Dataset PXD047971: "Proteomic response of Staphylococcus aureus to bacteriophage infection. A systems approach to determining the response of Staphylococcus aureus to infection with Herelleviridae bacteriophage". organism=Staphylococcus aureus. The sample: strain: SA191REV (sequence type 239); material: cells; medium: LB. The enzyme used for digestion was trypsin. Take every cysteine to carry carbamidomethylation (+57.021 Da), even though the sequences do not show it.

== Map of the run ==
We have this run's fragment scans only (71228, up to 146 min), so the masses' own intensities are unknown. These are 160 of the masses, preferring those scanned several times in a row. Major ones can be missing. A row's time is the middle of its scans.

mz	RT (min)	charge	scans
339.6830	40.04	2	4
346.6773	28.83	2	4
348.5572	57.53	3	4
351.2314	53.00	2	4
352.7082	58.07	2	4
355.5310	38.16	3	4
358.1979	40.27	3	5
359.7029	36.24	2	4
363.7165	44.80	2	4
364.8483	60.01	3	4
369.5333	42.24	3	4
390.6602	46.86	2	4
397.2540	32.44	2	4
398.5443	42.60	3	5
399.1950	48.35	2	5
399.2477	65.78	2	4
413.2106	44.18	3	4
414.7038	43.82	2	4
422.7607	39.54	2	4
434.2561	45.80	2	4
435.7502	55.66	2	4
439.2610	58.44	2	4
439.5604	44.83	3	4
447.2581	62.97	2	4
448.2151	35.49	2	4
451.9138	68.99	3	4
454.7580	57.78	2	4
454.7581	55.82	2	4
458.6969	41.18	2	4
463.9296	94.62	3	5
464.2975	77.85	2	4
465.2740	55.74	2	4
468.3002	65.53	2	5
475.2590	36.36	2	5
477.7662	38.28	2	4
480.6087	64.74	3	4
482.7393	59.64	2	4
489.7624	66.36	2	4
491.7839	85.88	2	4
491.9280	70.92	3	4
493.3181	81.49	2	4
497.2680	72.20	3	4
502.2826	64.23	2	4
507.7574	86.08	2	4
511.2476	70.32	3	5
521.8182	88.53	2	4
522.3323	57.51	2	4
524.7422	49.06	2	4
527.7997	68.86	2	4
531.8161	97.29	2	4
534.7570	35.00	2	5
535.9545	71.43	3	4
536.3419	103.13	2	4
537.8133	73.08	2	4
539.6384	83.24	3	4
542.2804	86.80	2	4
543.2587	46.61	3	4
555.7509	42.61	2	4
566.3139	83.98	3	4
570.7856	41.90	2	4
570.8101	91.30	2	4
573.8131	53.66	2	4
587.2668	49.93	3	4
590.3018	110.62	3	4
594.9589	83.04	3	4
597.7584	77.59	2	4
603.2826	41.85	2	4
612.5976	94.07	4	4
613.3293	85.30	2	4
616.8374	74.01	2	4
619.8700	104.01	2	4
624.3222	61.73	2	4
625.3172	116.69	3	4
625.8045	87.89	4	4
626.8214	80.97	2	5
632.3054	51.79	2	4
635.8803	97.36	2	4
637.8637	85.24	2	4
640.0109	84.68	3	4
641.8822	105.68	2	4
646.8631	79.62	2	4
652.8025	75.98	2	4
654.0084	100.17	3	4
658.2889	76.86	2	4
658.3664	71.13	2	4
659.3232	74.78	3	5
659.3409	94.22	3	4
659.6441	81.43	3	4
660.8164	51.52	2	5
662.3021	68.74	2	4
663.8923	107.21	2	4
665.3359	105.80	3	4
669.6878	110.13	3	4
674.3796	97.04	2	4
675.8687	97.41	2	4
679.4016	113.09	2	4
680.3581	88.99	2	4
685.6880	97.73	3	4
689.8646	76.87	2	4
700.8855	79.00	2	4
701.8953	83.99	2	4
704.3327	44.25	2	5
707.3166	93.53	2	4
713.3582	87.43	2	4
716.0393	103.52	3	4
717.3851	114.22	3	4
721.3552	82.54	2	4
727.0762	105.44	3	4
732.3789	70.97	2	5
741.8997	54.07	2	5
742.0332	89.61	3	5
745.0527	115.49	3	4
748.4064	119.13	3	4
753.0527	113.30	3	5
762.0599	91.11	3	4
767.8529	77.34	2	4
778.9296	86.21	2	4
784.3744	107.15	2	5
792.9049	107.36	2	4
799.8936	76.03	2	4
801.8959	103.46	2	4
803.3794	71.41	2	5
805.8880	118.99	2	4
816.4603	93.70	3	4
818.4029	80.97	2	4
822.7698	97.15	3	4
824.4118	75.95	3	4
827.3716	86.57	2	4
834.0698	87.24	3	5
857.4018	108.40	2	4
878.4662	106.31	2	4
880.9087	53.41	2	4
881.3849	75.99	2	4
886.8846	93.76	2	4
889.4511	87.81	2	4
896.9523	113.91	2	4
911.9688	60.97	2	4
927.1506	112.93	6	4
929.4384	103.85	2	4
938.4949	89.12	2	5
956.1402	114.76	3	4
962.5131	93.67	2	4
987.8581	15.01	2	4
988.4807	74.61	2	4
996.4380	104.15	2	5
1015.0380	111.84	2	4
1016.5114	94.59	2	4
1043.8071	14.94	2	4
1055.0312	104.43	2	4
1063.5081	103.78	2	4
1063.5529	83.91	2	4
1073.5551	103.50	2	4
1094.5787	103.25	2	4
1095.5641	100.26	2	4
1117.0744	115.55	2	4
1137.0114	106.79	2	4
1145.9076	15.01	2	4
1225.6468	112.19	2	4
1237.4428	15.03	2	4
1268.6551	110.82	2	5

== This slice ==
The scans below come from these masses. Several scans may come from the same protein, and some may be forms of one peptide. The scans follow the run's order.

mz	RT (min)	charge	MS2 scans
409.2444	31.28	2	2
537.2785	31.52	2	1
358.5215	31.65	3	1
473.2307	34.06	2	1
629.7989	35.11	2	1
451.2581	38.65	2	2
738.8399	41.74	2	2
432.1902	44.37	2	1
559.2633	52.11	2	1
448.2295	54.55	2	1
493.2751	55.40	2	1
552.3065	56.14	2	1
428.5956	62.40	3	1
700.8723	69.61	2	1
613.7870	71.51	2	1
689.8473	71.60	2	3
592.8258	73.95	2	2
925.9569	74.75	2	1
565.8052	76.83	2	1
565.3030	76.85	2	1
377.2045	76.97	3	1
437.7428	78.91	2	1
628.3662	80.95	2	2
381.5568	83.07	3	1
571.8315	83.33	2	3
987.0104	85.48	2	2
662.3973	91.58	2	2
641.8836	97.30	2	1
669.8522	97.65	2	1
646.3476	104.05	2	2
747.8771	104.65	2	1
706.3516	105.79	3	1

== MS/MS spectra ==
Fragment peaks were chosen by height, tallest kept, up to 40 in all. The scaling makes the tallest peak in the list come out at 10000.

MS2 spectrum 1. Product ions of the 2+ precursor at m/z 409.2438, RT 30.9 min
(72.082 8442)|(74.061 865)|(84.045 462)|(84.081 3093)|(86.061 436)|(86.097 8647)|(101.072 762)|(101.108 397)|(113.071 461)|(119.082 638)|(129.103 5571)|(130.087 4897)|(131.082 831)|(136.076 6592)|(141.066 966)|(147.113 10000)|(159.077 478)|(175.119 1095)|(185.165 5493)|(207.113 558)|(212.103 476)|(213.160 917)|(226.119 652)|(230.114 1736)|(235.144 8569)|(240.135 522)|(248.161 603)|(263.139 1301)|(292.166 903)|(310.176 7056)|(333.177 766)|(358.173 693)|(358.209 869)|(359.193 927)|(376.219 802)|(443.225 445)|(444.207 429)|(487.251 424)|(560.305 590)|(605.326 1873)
Explained peaks: 147.113 y1, 248.161 y2, 376.219 y3, 605.326 y5, 213.160 b2, 129.103 y1-H2O, 130.087 y1-NH3, 358.209 y3-H2O, 359.193 y3-NH3, 487.251 y4-NH3, 185.165 a2, 212.103 TQ-H2O internal, 230.114 TQ internal, 358.173 TQQ internal, 72.082 imm. V, 74.061 imm. T, 84.045 imm. Q-NH3, 84.081 imm. K-NH3, 86.097 imm. L/I, 101.072 imm. Q, 101.108 imm. K
Shortlist:
1. LVTQQTK (0.95)
From: ATP synthase subunit delta (atpH, P63658)

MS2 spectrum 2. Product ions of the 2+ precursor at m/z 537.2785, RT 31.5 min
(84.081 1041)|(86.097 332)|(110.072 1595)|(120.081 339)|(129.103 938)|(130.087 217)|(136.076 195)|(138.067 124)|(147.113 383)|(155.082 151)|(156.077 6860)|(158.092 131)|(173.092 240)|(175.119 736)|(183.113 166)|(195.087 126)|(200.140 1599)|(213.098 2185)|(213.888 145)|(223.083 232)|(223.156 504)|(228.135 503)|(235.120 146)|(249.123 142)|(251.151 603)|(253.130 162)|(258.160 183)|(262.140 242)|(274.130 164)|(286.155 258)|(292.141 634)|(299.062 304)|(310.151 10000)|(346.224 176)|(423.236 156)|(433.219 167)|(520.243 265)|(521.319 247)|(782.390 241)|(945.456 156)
Explained peaks: 175.119 y1, 782.390 y6, 945.456 y7, 158.092 y1-NH3, 286.155 y2-H2O, 84.081 imm. K-NH3, 86.097 imm. L/I, 110.072 imm. H, 136.076 imm. Y
Shortlist:
1. KYNLNHER (0.90)
From: Phosphate acyltransferase (plsX, P65738)

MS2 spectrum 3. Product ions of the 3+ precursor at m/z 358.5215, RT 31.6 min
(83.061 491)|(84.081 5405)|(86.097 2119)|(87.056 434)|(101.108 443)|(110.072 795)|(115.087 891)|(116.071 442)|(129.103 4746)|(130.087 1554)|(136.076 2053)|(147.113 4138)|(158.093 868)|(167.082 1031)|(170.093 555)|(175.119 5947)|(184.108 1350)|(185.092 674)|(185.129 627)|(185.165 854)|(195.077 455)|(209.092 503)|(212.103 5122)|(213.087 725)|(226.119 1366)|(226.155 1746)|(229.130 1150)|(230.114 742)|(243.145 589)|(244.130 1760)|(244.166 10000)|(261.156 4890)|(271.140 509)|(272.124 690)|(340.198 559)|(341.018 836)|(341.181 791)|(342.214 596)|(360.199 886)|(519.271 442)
Explained peaks: 175.119 y1, 158.093 y1-NH3, 101.108 a1, 84.081 imm. K-NH3, 86.097 imm. L/I, 87.056 imm. N, 110.072 imm. H, 136.076 imm. Y
Shortlist:
1. KYNLNHER (0.60)
From: Phosphate acyltransferase (plsX, P65738), if the peptide is right

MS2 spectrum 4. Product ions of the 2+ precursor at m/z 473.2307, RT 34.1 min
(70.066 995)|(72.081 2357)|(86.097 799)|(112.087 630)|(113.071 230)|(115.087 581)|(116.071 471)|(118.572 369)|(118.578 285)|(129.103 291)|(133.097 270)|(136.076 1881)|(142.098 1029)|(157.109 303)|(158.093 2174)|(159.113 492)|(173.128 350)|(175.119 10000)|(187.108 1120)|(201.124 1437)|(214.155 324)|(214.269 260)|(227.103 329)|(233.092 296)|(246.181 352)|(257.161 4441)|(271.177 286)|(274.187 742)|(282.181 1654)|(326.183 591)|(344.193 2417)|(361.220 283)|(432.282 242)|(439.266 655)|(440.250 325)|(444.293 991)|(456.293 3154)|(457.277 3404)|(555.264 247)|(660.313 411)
Explained peaks: 175.119 y1, 555.264 y4, 157.109 y1-H2O, 158.093 y1-NH3, 86.097 imm. L/I, 112.087 imm. R-NH3, 136.076 imm. Y
Shortlist:
1. YNLNHER (0.80)
From: Phosphate acyltransferase (plsX, P65738), if the peptide is right

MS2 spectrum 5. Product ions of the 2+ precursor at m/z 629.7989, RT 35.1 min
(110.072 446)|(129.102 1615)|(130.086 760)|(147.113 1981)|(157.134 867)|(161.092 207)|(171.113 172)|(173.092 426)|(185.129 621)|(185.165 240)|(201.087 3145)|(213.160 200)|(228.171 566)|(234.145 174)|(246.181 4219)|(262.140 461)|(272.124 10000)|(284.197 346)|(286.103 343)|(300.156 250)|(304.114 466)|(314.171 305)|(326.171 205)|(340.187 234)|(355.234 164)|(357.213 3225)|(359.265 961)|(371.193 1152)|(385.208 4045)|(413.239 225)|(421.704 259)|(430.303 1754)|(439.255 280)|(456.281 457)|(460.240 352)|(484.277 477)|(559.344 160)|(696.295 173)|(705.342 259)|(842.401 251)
Explained peaks: 147.113 y1, 262.140 y2, 705.342 y6, 842.401 y7, 421.704 y7 2+, 304.114 b3, 129.102 y1-H2O, 130.086 y1-NH3, 357.213 y3-H2O, 286.103 b3-H2O, 161.092 a2, 110.072 imm. H
Shortlist:
1. TSDIHNESIDK (0.99)
From: Membrane spanning protein (ERS391062_01168, A0AB72YTJ2)

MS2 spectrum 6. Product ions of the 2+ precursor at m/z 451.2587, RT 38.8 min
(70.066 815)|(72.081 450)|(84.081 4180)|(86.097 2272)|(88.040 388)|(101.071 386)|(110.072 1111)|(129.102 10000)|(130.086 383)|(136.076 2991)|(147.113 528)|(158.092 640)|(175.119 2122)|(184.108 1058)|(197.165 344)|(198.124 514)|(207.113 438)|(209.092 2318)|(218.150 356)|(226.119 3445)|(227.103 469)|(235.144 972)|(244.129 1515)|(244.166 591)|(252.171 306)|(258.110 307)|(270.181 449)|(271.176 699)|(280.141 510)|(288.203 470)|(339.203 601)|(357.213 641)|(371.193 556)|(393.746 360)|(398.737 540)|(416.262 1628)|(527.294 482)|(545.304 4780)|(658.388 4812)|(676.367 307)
Explained peaks: 175.119 y1, 288.203 y2, 416.262 y3, 545.304 y4, 658.388 y5, 393.746 y6 2+, 244.129 b2, 357.213 b3, 158.092 y1-NH3, 271.176 y2-NH3, 527.294 y4-H2O, 226.119 b2-H2O, 227.103 b2-NH3, 339.203 b3-H2O, 88.040 a1, 258.110 EQ internal, 371.193 IEQ internal, 84.081 imm. K-NH3, 86.097 imm. L/I, 101.071 imm. Q
Shortlist:
1. DKIEQLR (0.95)
From: a variant or close relative of ATP synthase subunit delta (atpH, P63658)

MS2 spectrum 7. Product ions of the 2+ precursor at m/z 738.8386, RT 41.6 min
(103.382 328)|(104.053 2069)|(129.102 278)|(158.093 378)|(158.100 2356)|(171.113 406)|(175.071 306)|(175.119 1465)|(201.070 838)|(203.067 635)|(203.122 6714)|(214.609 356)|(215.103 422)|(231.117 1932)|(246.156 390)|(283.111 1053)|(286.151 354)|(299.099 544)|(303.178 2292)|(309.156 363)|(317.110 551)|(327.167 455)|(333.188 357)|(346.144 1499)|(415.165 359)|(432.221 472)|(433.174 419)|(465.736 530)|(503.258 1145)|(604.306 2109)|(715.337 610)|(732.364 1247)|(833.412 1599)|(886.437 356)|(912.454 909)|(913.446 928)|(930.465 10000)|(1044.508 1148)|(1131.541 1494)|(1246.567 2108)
Explained peaks: 175.119 y1, 303.178 y2, 432.221 y3, 503.258 y4, 604.306 y5, 732.364 y6, 833.412 y7, 930.465 y8, 465.736 y8 2+, 1044.508 y9, 1131.541 y10, 1246.567 y11, 231.117 b2, 346.144 b3, 433.174 b4, 158.093 y1-NH3, 286.151 y2-NH3, 715.337 y6-NH3, 912.454 y8-H2O, 913.446 y8-NH3, 415.165 b4-H2O, 203.122 a2, 175.071 DS-CO internal, 203.067 DS internal, 215.103 VD internal, 299.099 DSN-H2O internal, 309.156 PTQ-H2O internal, 317.110 DSN internal, 327.167 PTQ internal, 104.053 imm. M
Shortlist:
1. MVDSNPTQTAEQR (0.99)
From: ATP synthase subunit delta (atpH, P63658)

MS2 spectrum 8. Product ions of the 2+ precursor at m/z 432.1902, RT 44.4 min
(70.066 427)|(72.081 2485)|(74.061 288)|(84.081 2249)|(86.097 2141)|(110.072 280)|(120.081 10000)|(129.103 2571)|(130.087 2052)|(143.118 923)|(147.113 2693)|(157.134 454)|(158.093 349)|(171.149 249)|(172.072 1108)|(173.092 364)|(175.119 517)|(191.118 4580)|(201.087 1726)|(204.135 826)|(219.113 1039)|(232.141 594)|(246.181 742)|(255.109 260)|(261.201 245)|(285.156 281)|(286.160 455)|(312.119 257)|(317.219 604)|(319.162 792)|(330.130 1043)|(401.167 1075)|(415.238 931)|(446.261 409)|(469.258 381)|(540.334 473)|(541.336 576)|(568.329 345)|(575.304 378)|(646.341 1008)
Explained peaks: none made
Shortlist: not identified

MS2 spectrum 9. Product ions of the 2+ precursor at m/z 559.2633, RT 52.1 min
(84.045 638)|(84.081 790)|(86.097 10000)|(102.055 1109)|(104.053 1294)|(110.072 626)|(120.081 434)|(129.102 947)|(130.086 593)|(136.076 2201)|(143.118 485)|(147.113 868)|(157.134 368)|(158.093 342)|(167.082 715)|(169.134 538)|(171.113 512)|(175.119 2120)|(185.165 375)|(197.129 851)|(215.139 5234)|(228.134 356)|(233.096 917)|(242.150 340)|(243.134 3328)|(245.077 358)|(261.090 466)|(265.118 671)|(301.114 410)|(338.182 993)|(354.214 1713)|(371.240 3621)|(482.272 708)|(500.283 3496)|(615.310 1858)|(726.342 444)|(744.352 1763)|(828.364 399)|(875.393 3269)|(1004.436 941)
Explained peaks: 175.119 y1, 371.240 y3, 500.283 y4, 615.310 y5, 744.352 y6, 875.393 y7, 1004.436 y8, 243.134 b2, 158.093 y1-NH3, 354.214 y3-NH3, 482.272 y4-H2O, 726.342 y6-H2O, 215.139 a2, 169.134 PV-CO internal, 197.129 PV internal, 233.096 EM-CO internal, 245.077 ED internal, 261.090 EM internal, 84.045 imm. E-H2O, 86.097 imm. L/I, 102.055 imm. E, 104.053 imm. M
Shortlist:
1. IEMEDEPVR (0.99)
From: Phosphate acyltransferase (plsX, P65738)

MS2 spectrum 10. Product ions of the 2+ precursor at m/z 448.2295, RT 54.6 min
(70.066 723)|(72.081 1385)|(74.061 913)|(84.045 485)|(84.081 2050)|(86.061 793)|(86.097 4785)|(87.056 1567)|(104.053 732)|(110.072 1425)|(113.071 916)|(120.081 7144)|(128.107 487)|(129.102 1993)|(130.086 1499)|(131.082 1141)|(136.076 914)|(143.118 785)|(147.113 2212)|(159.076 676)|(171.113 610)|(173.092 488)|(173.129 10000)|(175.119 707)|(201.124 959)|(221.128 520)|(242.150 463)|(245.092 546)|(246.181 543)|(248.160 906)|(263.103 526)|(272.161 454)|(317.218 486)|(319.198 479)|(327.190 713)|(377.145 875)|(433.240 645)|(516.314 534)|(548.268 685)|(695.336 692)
Explained peaks: 147.113 y1, 248.160 y2, 319.198 y3, 433.240 y4, 548.268 y5, 695.336 y6, 201.124 b2, 129.102 y1-H2O, 130.086 y1-NH3, 173.129 a2, 173.092 AT internal, 263.103 FD internal, 377.145 FDN internal, 74.061 imm. T, 84.081 imm. K-NH3, 86.097 imm. L/I, 87.056 imm. N, 120.081 imm. F
Shortlist:
1. SLFDNATK (0.99)
From: Membrane spanning protein (ERS391062_01168, A0AB72YTJ2)

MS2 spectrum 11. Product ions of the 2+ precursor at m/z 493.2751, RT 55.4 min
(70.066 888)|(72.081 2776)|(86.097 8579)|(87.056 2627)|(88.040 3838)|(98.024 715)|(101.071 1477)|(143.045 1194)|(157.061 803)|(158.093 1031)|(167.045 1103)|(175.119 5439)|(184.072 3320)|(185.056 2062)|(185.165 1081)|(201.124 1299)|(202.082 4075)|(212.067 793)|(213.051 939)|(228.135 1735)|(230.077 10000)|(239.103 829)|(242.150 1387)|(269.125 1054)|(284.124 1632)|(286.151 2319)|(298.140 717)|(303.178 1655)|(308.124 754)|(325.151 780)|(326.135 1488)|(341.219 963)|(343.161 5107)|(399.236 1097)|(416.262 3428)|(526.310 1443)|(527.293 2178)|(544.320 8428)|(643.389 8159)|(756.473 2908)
Explained peaks: 175.119 y1, 303.178 y2, 416.262 y3, 544.320 y4, 643.389 y5, 756.473 y6, 230.077 b2, 343.161 b3, 158.093 y1-NH3, 286.151 y2-NH3, 399.236 y3-NH3, 526.310 y4-H2O, 527.293 y4-NH3, 212.067 b2-H2O, 213.051 b2-NH3, 325.151 b3-H2O, 326.135 b3-NH3, 87.056 a1, 202.082 a2, 228.135 VQ internal, 242.150 QL internal, 341.219 LVQ internal, 72.081 imm. V, 86.097 imm. L/I, 88.040 imm. D, 101.071 imm. Q
Shortlist:
1. NDLVQLQR (0.99)
From: ATP synthase subunit delta (atpH, P63658)

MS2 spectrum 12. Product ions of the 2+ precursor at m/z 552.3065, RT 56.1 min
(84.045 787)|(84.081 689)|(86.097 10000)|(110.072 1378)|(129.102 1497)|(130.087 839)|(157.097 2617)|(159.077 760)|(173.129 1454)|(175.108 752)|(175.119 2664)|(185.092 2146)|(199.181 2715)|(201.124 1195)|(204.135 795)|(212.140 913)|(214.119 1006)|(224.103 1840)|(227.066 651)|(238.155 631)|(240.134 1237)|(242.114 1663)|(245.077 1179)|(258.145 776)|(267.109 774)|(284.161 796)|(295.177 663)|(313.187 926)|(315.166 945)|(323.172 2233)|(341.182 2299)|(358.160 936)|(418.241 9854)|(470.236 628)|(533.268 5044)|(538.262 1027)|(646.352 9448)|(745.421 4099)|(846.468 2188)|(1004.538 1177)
Explained peaks: 175.119 y1, 418.241 y4, 533.268 y5, 646.352 y6, 745.421 y7, 846.468 y8, 1004.538 y10, 157.097 b2, 258.145 b3, 315.166 y6-NH3 2+, 240.134 b3-H2O, 341.182 b4-H2O, 129.102 a2, 159.077 GT internal, 173.129 TV-CO internal, 201.124 TV internal, 86.097 imm. L/I
Shortlist:
1. VGTTVLDGSVR (0.99)
From: ATP synthase subunit delta (atpH, P63658)

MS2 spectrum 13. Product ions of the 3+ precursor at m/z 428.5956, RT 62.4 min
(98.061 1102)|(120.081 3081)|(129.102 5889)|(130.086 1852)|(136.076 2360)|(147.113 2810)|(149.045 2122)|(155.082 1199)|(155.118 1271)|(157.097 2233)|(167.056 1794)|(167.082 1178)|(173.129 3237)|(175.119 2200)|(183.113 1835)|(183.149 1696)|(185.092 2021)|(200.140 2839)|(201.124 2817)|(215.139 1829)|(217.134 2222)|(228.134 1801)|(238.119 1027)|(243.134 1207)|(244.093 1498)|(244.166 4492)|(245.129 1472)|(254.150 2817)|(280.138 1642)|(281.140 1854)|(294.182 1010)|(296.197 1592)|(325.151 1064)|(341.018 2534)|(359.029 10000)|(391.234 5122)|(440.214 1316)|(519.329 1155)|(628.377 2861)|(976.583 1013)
Explained peaks: 147.113 y1, 294.182 y2, 391.234 y3, 519.329 y4, 976.583 y9, 129.102 y1-H2O, 130.086 y1-NH3, 183.149 a2, 120.081 imm. F
Shortlist:
1. IPPSASIVKPFK (0.90)
From: DUF2232 domain-containing protein (D7S40_05570, A0A641A809)

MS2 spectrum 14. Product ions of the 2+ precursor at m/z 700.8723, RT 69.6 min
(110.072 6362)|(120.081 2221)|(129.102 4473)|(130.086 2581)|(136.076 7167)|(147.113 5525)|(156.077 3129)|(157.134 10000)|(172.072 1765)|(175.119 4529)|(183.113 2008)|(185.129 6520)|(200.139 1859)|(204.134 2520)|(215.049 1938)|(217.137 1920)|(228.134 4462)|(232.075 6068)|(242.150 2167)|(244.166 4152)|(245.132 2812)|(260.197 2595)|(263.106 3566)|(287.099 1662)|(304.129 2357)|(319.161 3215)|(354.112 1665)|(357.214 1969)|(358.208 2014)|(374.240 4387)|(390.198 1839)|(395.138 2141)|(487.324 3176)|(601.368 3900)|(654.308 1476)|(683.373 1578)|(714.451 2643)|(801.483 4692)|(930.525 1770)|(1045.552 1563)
Explained peaks: 147.113 y1, 260.197 y2, 374.240 y3, 487.324 y4, 601.368 y5, 714.451 y6, 801.483 y7, 930.525 y8, 1045.552 y9, 185.129 b2, 242.150 b3, 129.102 y1-H2O, 130.086 y1-NH3, 357.214 y3-NH3, 157.134 a2, 172.072 GN internal, 200.139 LN-CO internal, 228.134 LN internal, 287.099 GND internal
Shortlist:
1. LAGNDESLNLNLK (0.99)
From: Membrane spanning protein (ERS391062_01168, A0AB72YTJ2)

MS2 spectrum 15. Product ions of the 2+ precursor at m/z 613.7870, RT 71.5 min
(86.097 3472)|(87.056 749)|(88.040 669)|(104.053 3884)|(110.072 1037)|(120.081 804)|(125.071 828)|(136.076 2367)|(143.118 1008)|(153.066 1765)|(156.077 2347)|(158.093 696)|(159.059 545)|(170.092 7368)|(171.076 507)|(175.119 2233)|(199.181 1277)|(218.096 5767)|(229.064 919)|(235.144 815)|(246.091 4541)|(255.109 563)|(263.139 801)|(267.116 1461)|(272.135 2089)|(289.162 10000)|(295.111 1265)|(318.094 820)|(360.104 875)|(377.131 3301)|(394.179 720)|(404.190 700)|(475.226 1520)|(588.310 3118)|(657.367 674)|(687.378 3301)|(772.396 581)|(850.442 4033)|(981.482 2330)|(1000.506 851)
Explained peaks: 175.119 y1, 289.162 y2, 404.190 y3, 475.226 y4, 588.310 y5, 687.378 y6, 850.442 y7, 981.482 y8, 246.091 b2, 377.131 b3, 158.093 y1-NH3, 272.135 y2-NH3, 229.064 b2-NH3, 360.104 b3-NH3, 87.056 a1, 218.096 a2, 235.144 YV-CO internal, 263.139 YV internal, 267.116 MY-CO internal, 295.111 MY internal, 394.179 MYV internal, 86.097 imm. L/I, 88.040 imm. D, 104.053 imm. M, 136.076 imm. Y
Shortlist:
1. NMMYVLADNR (0.99)
From: ATP synthase subunit delta (atpH, P63658)

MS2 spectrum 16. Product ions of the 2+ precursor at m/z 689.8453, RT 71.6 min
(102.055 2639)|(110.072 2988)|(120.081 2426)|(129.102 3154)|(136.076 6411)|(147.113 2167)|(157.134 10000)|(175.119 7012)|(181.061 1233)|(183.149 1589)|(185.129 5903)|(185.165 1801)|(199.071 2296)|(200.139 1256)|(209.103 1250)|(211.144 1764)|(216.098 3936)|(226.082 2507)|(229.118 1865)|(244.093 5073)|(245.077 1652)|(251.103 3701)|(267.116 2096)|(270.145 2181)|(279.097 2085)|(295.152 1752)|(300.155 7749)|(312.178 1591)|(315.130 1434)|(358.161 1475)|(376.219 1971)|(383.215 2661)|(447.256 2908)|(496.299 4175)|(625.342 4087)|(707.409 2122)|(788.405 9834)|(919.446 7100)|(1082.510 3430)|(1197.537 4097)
Explained peaks: 147.113 y1, 376.219 y4, 447.256 y5, 707.409 y7, 244.093 b2, 315.130 b3, 129.102 y1-H2O, 200.139 y2-H2O, 226.082 b2-H2O, 216.098 a2, 102.055 imm. E, 120.081 imm. F
Shortlist:
1. NEADEIFIAGTAK (0.99)
From: Membrane spanning protein (ERS391062_01168, A0AB72YTJ2)

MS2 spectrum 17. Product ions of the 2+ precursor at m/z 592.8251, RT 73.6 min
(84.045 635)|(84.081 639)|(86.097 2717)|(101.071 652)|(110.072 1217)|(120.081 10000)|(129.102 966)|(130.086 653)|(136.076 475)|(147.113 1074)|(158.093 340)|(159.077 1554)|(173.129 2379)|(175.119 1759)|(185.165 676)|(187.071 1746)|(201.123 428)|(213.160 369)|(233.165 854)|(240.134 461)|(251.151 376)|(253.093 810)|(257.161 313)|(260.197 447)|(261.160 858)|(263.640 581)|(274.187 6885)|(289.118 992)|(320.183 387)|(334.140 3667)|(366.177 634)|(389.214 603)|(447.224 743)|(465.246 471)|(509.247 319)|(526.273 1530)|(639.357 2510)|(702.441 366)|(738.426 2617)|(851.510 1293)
Explained peaks: 175.119 y1, 274.187 y2, 389.214 y3, 526.273 y4, 639.357 y5, 320.183 y5 2+, 738.426 y6, 851.510 y7, 187.071 b2, 334.140 b3, 447.224 b4, 158.093 y1-NH3, 257.161 y2-NH3, 509.247 y4-NH3, 159.077 a2, 185.165 LV-CO internal, 213.160 LV internal, 233.165 FL-CO internal, 251.151 IH internal, 253.093 HD internal, 261.160 FL internal, 366.177 IHD internal, 465.246 VIHD internal, 86.097 imm. L/I, 110.072 imm. H, 120.081 imm. F
Shortlist:
1. DAFLVIHDVR (0.99)
From: Membrane protein (NCTC8317_00633, A0AB74PZW7)

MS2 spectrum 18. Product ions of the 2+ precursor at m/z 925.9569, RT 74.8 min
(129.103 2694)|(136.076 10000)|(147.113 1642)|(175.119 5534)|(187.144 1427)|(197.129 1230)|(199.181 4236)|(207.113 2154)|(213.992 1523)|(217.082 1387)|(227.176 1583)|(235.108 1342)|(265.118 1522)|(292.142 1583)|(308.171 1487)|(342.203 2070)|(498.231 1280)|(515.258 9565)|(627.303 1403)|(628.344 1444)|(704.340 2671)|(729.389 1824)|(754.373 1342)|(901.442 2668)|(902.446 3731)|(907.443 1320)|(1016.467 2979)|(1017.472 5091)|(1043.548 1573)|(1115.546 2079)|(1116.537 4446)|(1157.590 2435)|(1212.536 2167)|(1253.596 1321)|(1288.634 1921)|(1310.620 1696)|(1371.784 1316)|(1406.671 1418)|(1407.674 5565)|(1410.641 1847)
Explained peaks: 175.119 y1, 515.258 y4, 628.344 y5, 729.389 y6, 1043.548 y9, 1157.590 y10, 1288.634 y11, 498.231 y4-NH3, 136.076 imm. Y
Shortlist:
1. GIYTQMNSNLTLPQDR (0.90)
From: Radical SAM/CxCxxxxC motif protein YfkAB (yfkAB, A0A641A763)

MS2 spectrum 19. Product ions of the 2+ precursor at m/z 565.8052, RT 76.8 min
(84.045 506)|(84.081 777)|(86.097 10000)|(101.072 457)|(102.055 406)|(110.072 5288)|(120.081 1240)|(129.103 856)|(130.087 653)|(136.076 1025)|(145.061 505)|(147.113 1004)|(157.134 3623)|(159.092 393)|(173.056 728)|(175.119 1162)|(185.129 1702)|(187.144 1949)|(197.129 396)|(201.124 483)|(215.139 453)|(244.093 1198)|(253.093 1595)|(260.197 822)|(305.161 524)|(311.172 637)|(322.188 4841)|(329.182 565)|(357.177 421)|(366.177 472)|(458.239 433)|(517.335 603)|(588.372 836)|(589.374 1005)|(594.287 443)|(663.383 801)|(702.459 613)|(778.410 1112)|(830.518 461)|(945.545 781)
Explained peaks: 175.119 y1, 322.188 y2, 663.383 y5, 778.410 y6, 458.239 y7 2+, 215.139 b2, 305.161 y2-NH3, 197.129 b2-H2O, 187.144 a2, 253.093 HD internal, 366.177 IHD internal, 86.097 imm. L/I, 110.072 imm. H, 120.081 imm. F
Shortlist:
1. TIHDILDFR with an M+1 precursor (0.99)
From: Radical SAM/CxCxxxxC motif protein YfkAB (yfkAB, A0A641A763)

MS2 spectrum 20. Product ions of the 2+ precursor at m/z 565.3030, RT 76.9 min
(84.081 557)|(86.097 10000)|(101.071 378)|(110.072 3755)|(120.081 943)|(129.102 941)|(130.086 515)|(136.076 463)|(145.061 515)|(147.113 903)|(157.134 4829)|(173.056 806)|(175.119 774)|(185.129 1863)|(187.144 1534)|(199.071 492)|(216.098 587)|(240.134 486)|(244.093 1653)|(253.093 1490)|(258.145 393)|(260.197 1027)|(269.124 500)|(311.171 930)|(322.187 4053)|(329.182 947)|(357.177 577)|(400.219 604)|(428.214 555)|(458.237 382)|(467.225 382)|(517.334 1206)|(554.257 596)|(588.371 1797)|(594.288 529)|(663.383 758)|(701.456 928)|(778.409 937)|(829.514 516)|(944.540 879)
Explained peaks: 175.119 y1, 322.187 y2, 663.383 y5, 778.409 y6, 458.237 y7 2+, 467.225 b4, 187.144 a2, 253.093 HD internal, 86.097 imm. L/I, 110.072 imm. H, 120.081 imm. F
Shortlist:
1. TIHDILDFR (0.99)
From: Radical SAM/CxCxxxxC motif protein YfkAB (yfkAB, A0A641A763)

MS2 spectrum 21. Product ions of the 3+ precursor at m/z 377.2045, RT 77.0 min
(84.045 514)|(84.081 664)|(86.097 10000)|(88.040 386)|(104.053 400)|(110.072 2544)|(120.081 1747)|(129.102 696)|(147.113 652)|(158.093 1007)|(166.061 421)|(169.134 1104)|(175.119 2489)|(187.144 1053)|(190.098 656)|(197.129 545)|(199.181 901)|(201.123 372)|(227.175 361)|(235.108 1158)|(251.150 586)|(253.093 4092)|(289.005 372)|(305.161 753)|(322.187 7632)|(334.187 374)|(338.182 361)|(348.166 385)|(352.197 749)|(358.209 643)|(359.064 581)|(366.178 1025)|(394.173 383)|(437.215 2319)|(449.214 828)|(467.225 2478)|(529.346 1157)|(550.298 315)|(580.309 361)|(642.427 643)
Same neutral mass as scan 20, at another charge and at about the same time. The peaks in common include scan 20's b4, y1 and y2.
Explained peaks: 175.119 y1, 322.187 y2, 437.215 y3, 550.298 y4, 352.197 b3, 467.225 b4, 580.309 b5, 158.093 y1-NH3, 305.161 y2-NH3, 197.129 b2-H2O, 334.187 b3-H2O, 449.214 b4-H2O, 187.144 a2, 199.181 IL-CO internal, 227.175 IL internal, 251.150 IH internal, 253.093 HD internal, 366.178 IHD internal, 86.097 imm. L/I, 88.040 imm. D, 110.072 imm. H, 120.081 imm. F
Shortlist:
1. TIHDILDFR (0.99)
From: Radical SAM/CxCxxxxC motif protein YfkAB (yfkAB, A0A641A763)

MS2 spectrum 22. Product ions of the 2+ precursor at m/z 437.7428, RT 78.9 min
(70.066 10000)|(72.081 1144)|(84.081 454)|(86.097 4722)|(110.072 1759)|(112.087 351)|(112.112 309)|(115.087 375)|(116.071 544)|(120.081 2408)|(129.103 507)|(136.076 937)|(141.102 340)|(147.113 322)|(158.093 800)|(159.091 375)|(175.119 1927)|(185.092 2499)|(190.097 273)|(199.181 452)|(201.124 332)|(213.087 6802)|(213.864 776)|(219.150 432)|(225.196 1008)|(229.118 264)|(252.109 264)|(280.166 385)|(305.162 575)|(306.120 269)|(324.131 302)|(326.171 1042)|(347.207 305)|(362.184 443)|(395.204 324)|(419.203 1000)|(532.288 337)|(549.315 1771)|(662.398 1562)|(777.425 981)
Explained peaks: 175.119 y1, 549.315 y5, 662.398 y6, 777.425 y7, 213.087 b2, 326.171 b3, 158.093 y1-NH3, 305.162 y2-NH3, 362.184 y3-NH3, 419.203 y4-NH3, 532.288 y5-NH3, 185.092 a2, 201.124 DL-CO internal, 229.118 DL internal, 70.066 imm. P, 86.097 imm. L/I, 112.087 imm. R-NH3, 120.081 imm. F
Shortlist:
1. PDLIGGFR (0.95)
From: ATP synthase subunit delta (atpH, P63658)

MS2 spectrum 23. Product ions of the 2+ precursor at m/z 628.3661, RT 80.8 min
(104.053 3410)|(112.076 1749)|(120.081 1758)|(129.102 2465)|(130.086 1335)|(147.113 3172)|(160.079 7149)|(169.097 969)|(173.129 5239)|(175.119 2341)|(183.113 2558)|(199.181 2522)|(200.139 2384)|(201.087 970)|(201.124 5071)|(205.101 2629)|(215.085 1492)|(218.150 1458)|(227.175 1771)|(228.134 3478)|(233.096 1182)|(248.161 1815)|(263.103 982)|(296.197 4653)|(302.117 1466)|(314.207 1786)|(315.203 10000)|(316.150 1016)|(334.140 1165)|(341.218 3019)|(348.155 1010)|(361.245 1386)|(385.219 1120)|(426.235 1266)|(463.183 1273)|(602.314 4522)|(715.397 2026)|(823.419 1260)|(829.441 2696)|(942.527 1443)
Explained peaks: 147.113 y1, 218.150 y2, 315.203 y3, 602.314 y6, 715.397 y7, 829.441 y8, 942.527 y9, 201.124 b2, 314.207 b3, 129.102 y1-H2O, 130.086 y1-NH3, 200.139 y2-H2O, 426.235 y4-H2O, 183.113 b2-H2O, 296.197 b3-H2O, 173.129 a2, 169.097 PA internal, 199.181 LL-CO internal, 227.175 LL internal, 228.134 LN internal, 341.218 LLN internal
Shortlist:
1. ISLLNIGTEPAK (0.99)
From: Phosphate acyltransferase (plsX, P65738)

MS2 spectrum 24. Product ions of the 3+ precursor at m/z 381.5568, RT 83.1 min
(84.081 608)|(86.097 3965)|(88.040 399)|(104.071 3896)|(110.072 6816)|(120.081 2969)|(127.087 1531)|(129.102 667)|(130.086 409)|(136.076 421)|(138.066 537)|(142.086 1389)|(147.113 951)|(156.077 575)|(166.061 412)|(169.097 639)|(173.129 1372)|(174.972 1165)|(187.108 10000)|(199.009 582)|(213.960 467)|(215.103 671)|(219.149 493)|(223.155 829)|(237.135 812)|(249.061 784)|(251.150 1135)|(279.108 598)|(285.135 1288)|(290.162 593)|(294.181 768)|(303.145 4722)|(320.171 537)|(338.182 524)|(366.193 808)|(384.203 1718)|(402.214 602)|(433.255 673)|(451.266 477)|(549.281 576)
Explained peaks: 147.113 y1, 294.181 y2, 290.162 y5 2+, 251.150 b2, 338.182 b3, 451.266 b4, 129.102 y1-H2O, 130.086 y1-NH3, 320.171 b3-H2O, 433.255 b4-H2O, 223.155 a2, 84.081 imm. K-NH3, 86.097 imm. L/I, 88.040 imm. D, 110.072 imm. H, 120.081 imm. F
Shortlist:
1. HISLIADVFK (0.99)
From: ATP synthase subunit delta (atpH, P63658)

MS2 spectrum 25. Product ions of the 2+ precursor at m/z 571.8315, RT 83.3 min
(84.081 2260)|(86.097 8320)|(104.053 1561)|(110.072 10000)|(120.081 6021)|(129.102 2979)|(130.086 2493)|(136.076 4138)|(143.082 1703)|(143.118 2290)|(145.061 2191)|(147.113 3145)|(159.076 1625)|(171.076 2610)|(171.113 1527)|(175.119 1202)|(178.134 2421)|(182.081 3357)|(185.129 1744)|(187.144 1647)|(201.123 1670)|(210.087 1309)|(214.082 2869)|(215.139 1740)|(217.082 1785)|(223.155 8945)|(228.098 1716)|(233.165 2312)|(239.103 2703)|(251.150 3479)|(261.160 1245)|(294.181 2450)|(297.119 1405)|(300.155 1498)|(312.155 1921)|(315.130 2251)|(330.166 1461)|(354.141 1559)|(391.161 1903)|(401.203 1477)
Same neutral mass as scan 24, at another charge and at about the same time. The peaks in common include scan 24's b2, y1 and y2.
Explained peaks: 147.113 y1, 294.181 y2, 251.150 b2, 129.102 y1-H2O, 130.086 y1-NH3, 223.155 a2, 185.129 IA internal, 201.123 IS internal, 300.155 IAD internal, 84.081 imm. K-NH3, 86.097 imm. L/I, 110.072 imm. H, 120.081 imm. F
Shortlist:
1. HISLIADVFK (0.90)
From: ATP synthase subunit delta (atpH, P63658)

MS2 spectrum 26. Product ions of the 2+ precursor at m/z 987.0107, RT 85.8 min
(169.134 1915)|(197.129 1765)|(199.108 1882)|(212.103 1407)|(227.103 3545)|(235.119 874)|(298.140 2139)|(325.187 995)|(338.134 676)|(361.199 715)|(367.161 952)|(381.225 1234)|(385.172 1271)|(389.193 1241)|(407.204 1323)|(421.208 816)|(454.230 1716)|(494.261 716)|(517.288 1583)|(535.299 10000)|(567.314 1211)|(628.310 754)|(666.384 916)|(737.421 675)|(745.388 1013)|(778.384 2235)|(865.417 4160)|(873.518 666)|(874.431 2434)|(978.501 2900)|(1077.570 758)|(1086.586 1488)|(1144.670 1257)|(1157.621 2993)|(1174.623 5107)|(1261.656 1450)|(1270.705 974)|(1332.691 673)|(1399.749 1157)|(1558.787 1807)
Explained peaks: 873.518 y8, 1144.670 y11, 212.103 b2, 978.501 prec-NH3 2+
Shortlist:
1. NPMDGSQVTGIIVTGTINR (0.60)
From: YceI-like domain-containing protein (NCTC7972_01944, A0A0D1H444), if the peptide is right

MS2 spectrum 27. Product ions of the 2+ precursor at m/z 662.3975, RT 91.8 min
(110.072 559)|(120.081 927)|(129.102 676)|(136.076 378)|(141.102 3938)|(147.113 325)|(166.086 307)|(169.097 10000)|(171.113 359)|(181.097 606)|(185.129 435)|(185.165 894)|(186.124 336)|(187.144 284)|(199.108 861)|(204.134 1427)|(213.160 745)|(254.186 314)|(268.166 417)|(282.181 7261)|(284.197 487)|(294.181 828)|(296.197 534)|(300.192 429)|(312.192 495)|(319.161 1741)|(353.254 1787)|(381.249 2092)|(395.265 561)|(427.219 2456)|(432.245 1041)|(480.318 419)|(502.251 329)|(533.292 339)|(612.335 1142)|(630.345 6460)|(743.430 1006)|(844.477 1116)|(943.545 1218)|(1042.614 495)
Explained peaks: 147.113 y1, 204.134 y2, 319.161 y3, 432.245 y4, 533.292 y5, 630.345 y6, 743.430 y7, 844.477 y8, 943.545 y9, 1042.614 y10, 169.097 b2, 282.181 b3, 381.249 b4, 480.318 b5, 129.102 y1-H2O, 186.124 y2-H2O, 612.335 y6-H2O, 141.102 a2, 254.186 a3, 353.254 a4, 171.113 PT-CO internal, 181.097 PT-H2O internal, 185.129 AL internal, 185.165 LV-CO internal, 199.108 PT internal, 213.160 LV internal, 284.197 ALV internal, 294.181 TLP-H2O internal, 300.192 VVT internal, 312.192 TLP internal, 427.219 PTID internal
Shortlist:
1. PALVVTLPTIDGK (0.99)
From: Phosphate acyltransferase (plsX, P65738)

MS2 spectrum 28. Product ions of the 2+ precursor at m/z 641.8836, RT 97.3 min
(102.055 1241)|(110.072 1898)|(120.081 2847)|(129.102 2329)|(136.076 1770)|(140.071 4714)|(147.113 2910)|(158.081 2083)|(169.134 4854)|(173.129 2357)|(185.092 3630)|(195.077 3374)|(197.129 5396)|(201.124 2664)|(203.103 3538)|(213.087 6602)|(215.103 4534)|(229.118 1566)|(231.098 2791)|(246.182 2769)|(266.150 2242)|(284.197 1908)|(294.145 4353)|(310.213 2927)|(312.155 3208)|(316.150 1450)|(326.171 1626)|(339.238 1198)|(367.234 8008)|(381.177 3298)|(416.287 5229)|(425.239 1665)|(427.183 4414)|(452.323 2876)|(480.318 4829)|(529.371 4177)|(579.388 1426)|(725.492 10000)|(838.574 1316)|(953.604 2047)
Explained peaks: 147.113 y1, 246.182 y2, 416.287 y4, 529.371 y5, 725.492 y7, 838.574 y8, 953.604 y9, 231.098 b2, 129.102 y1-H2O, 213.087 b2-H2O, 312.155 b3-H2O, 427.183 b4-H2O, 102.055 a1, 203.103 a2, 284.197 IGI internal, 310.213 LPV internal, 316.150 TVD internal, 326.171 DLP internal, 367.234 PVIG internal, 425.239 VDLP internal, 480.318 PVIGI internal, 579.388 PVIGIV internal
Shortlist:
1. ETVDLPVIGIVK (0.99)
From: Putative N-acetylmannosamine-6-phosphate 2-epimerase (nanE, P65516)

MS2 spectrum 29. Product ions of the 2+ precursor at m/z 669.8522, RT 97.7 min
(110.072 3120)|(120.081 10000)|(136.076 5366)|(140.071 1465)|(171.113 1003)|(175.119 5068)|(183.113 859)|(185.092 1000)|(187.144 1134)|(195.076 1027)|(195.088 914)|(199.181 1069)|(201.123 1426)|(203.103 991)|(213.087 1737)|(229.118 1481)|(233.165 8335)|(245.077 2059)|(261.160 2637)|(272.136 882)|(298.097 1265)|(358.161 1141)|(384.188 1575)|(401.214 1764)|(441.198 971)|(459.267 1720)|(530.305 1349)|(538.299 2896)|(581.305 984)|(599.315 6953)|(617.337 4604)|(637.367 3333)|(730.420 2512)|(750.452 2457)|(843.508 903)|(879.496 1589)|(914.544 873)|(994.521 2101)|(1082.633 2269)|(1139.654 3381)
Explained peaks: 175.119 y1, 538.299 y4, 637.367 y5, 750.452 y6, 879.496 y7, 994.521 y8, 213.087 b2-H2O, 441.198 b4-H2O, 203.103 a2, 358.161 LDE internal, 136.076 imm. Y
Shortlist:
1. ETLDELVSYIR with an M+1 precursor (0.99)
From: Putative N-acetylmannosamine-6-phosphate 2-epimerase (nanE, P65516)

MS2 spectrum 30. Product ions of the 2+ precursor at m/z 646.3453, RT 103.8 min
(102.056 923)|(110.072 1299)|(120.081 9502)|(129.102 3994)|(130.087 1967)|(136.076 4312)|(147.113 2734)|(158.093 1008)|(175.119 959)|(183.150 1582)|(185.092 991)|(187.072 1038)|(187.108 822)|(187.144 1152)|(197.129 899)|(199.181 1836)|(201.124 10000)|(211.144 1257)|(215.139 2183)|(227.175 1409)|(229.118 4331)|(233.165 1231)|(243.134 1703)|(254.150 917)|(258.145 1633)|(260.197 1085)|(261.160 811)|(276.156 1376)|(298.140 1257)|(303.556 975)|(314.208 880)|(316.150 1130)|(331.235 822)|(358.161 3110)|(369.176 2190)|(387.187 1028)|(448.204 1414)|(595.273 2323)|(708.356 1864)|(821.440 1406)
Explained peaks: 147.113 y1, 276.156 y2, 448.204 y4, 595.273 y5, 298.140 y5 2+, 708.356 y6, 821.440 y7, 229.118 b2, 358.161 b3, 129.102 y1-H2O, 130.087 y1-NH3, 258.145 y2-H2O, 201.124 a2, 199.181 II-CO internal, 215.139 LE-CO internal, 227.175 II internal, 233.165 LF-CO internal, 243.134 LE internal, 261.160 LF internal, 102.056 imm. E, 120.081 imm. F
Shortlist:
1. DLEIILFGDEK (0.99)
From: a variant or close relative of Phosphate acyltransferase (plsX, P65738)

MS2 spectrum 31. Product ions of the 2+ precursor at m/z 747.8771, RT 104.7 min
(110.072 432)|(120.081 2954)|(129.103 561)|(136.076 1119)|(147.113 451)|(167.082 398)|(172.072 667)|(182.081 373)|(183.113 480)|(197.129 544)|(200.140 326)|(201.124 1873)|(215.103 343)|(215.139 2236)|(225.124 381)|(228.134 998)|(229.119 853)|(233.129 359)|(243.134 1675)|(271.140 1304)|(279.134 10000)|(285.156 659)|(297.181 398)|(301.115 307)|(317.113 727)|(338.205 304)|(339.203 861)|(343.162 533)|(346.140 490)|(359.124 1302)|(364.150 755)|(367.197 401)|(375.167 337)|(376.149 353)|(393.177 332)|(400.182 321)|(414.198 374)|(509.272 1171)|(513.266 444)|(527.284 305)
Explained peaks: 182.081 y1, 279.134 y2, 393.177 y3, 243.134 b2, 527.284 b5, 375.167 y3-H2O, 376.149 y3-NH3, 225.124 b2-H2O, 338.205 b3-H2O, 509.272 b5-H2O, 215.139 a2, 172.072 NG internal, 200.140 IN-CO internal, 201.124 DI-CO internal, 228.134 IN internal, 229.119 DI internal, 271.140 NGV internal, 285.156 ING internal, 343.162 DIN internal, 346.140 FTD-H2O internal, 364.150 FTD internal, 120.081 imm. F, 136.076 imm. Y
Shortlist:
1. ELINGVFTDINPY (0.85)
From: ATP synthase subunit delta (atpH, P63658)

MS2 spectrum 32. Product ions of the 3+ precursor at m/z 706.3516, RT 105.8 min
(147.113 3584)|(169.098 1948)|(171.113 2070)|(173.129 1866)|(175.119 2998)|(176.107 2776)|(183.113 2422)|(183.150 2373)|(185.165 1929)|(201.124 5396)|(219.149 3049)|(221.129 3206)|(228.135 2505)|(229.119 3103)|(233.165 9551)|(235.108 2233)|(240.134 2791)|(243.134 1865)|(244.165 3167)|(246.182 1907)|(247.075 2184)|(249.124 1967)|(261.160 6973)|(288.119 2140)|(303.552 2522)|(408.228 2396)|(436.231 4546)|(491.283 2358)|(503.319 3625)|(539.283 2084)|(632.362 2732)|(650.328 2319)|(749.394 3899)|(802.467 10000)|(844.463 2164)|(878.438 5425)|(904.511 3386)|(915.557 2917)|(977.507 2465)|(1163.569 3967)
Explained peaks: 147.113 y1, 246.182 y2, 173.129 y3 2+, 503.319 y5, 632.362 y6, 802.467 y8, 915.557 y9, 247.075 b2, 288.119 EGT internal
Shortlist:
1. MDYSEYGGSVLLGLEGTVVK (0.90)
From: Phosphate acyltransferase (plsX, P65738)
Likely also present: FTGEVEVVDGGFR [z=2] - 175.119 y1, 249.124 b2, 436.231 y4, 650.328 y6, 749.394 y7, 878.438 y8, 977.507 y9, 1163.569 y11

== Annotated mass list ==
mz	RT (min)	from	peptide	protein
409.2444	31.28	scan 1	LVTQQTK	atpH
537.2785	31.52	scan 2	KYNLNHER	plsX
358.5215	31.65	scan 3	KYNLNHER (uncertain)	plsX, if the peptide is right
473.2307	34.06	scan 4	YNLNHER (uncertain)	plsX, if the peptide is right
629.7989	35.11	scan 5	TSDIHNESIDK	Membrane spanning protein (A0AB72YTJ2)
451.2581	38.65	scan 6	DKIEQLR	a variant or close relative of atpH
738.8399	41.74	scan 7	MVDSNPTQTAEQR	atpH
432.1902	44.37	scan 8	unlabelled	-
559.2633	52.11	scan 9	IEMEDEPVR	plsX
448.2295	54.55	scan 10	SLFDNATK	Membrane spanning protein (A0AB72YTJ2)
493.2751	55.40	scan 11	NDLVQLQR	atpH
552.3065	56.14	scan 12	VGTTVLDGSVR	atpH
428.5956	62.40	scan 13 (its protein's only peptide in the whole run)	IPPSASIVKPFK	DUF2232 domain-containing protein (A0A641A809) (rests on one peptide)
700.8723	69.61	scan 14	LAGNDESLNLNLK	Membrane spanning protein (A0AB72YTJ2)
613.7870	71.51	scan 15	NMMYVLADNR	atpH
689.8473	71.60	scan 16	NEADEIFIAGTAK	Membrane spanning protein (A0AB72YTJ2)
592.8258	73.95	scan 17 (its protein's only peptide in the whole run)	DAFLVIHDVR	Membrane protein (A0AB74PZW7) (rests on one peptide)
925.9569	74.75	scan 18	GIYTQMNSNLTLPQDR	yfkAB
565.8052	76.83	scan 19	TIHDILDFR with an M+1 precursor	yfkAB
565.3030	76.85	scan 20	TIHDILDFR	yfkAB
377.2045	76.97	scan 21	TIHDILDFR	yfkAB
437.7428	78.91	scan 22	PDLIGGFR	atpH
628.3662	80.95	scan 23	ISLLNIGTEPAK	plsX
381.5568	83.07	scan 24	HISLIADVFK	atpH
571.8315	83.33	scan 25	HISLIADVFK	atpH
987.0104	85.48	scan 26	NPMDGSQVTGIIVTGTINR (uncertain)	YceI-like domain-containing protein (A0A0D1H444), if the peptide is right
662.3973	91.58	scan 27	PALVVTLPTIDGK	plsX
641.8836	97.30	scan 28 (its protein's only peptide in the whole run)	ETVDLPVIGIVK	nanE (rests on one peptide)
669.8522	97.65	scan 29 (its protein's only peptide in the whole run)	ETLDELVSYIR with an M+1 precursor	nanE (rests on one peptide)
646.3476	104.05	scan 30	DLEIILFGDEK	a variant or close relative of plsX
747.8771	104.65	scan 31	ELINGVFTDINPY	atpH
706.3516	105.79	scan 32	MDYSEYGGSVLLGLEGTVVK	plsX

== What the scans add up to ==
- Scans 1, 6, 7, 11, 12, 15, 22, 24, 25 and 31: 9 peptides of ATP synthase subunit delta (atpH, P63658) or of its close relatives.
- Scans 2, 9, 23, 27, 30 and 32: 6 peptides of Phosphate acyltransferase (plsX, P65738) or of its close relatives. Scans 3 and 4 may belong here too.
- Scans 5, 10, 14 and 16: 4 peptides of Membrane spanning protein (ERS391062_01168, A0AB72YTJ2). These scans cover residues 40-50, 71-78, 83-95 and 108-120 of its 409 residues.
- Scans 18, 19, 20 and 21: 2 peptides of Radical SAM/CxCxxxxC motif protein YfkAB (yfkAB, A0A641A763). These scans cover residues 110-125 and 241-249 of its 383 residues.
- Scans 28 and 29: 2 peptides of Putative N-acetylmannosamine-6-phosphate 2-epimerase (nanE, P65516). These scans cover residues 52-63 and 103-113 of its 222 residues.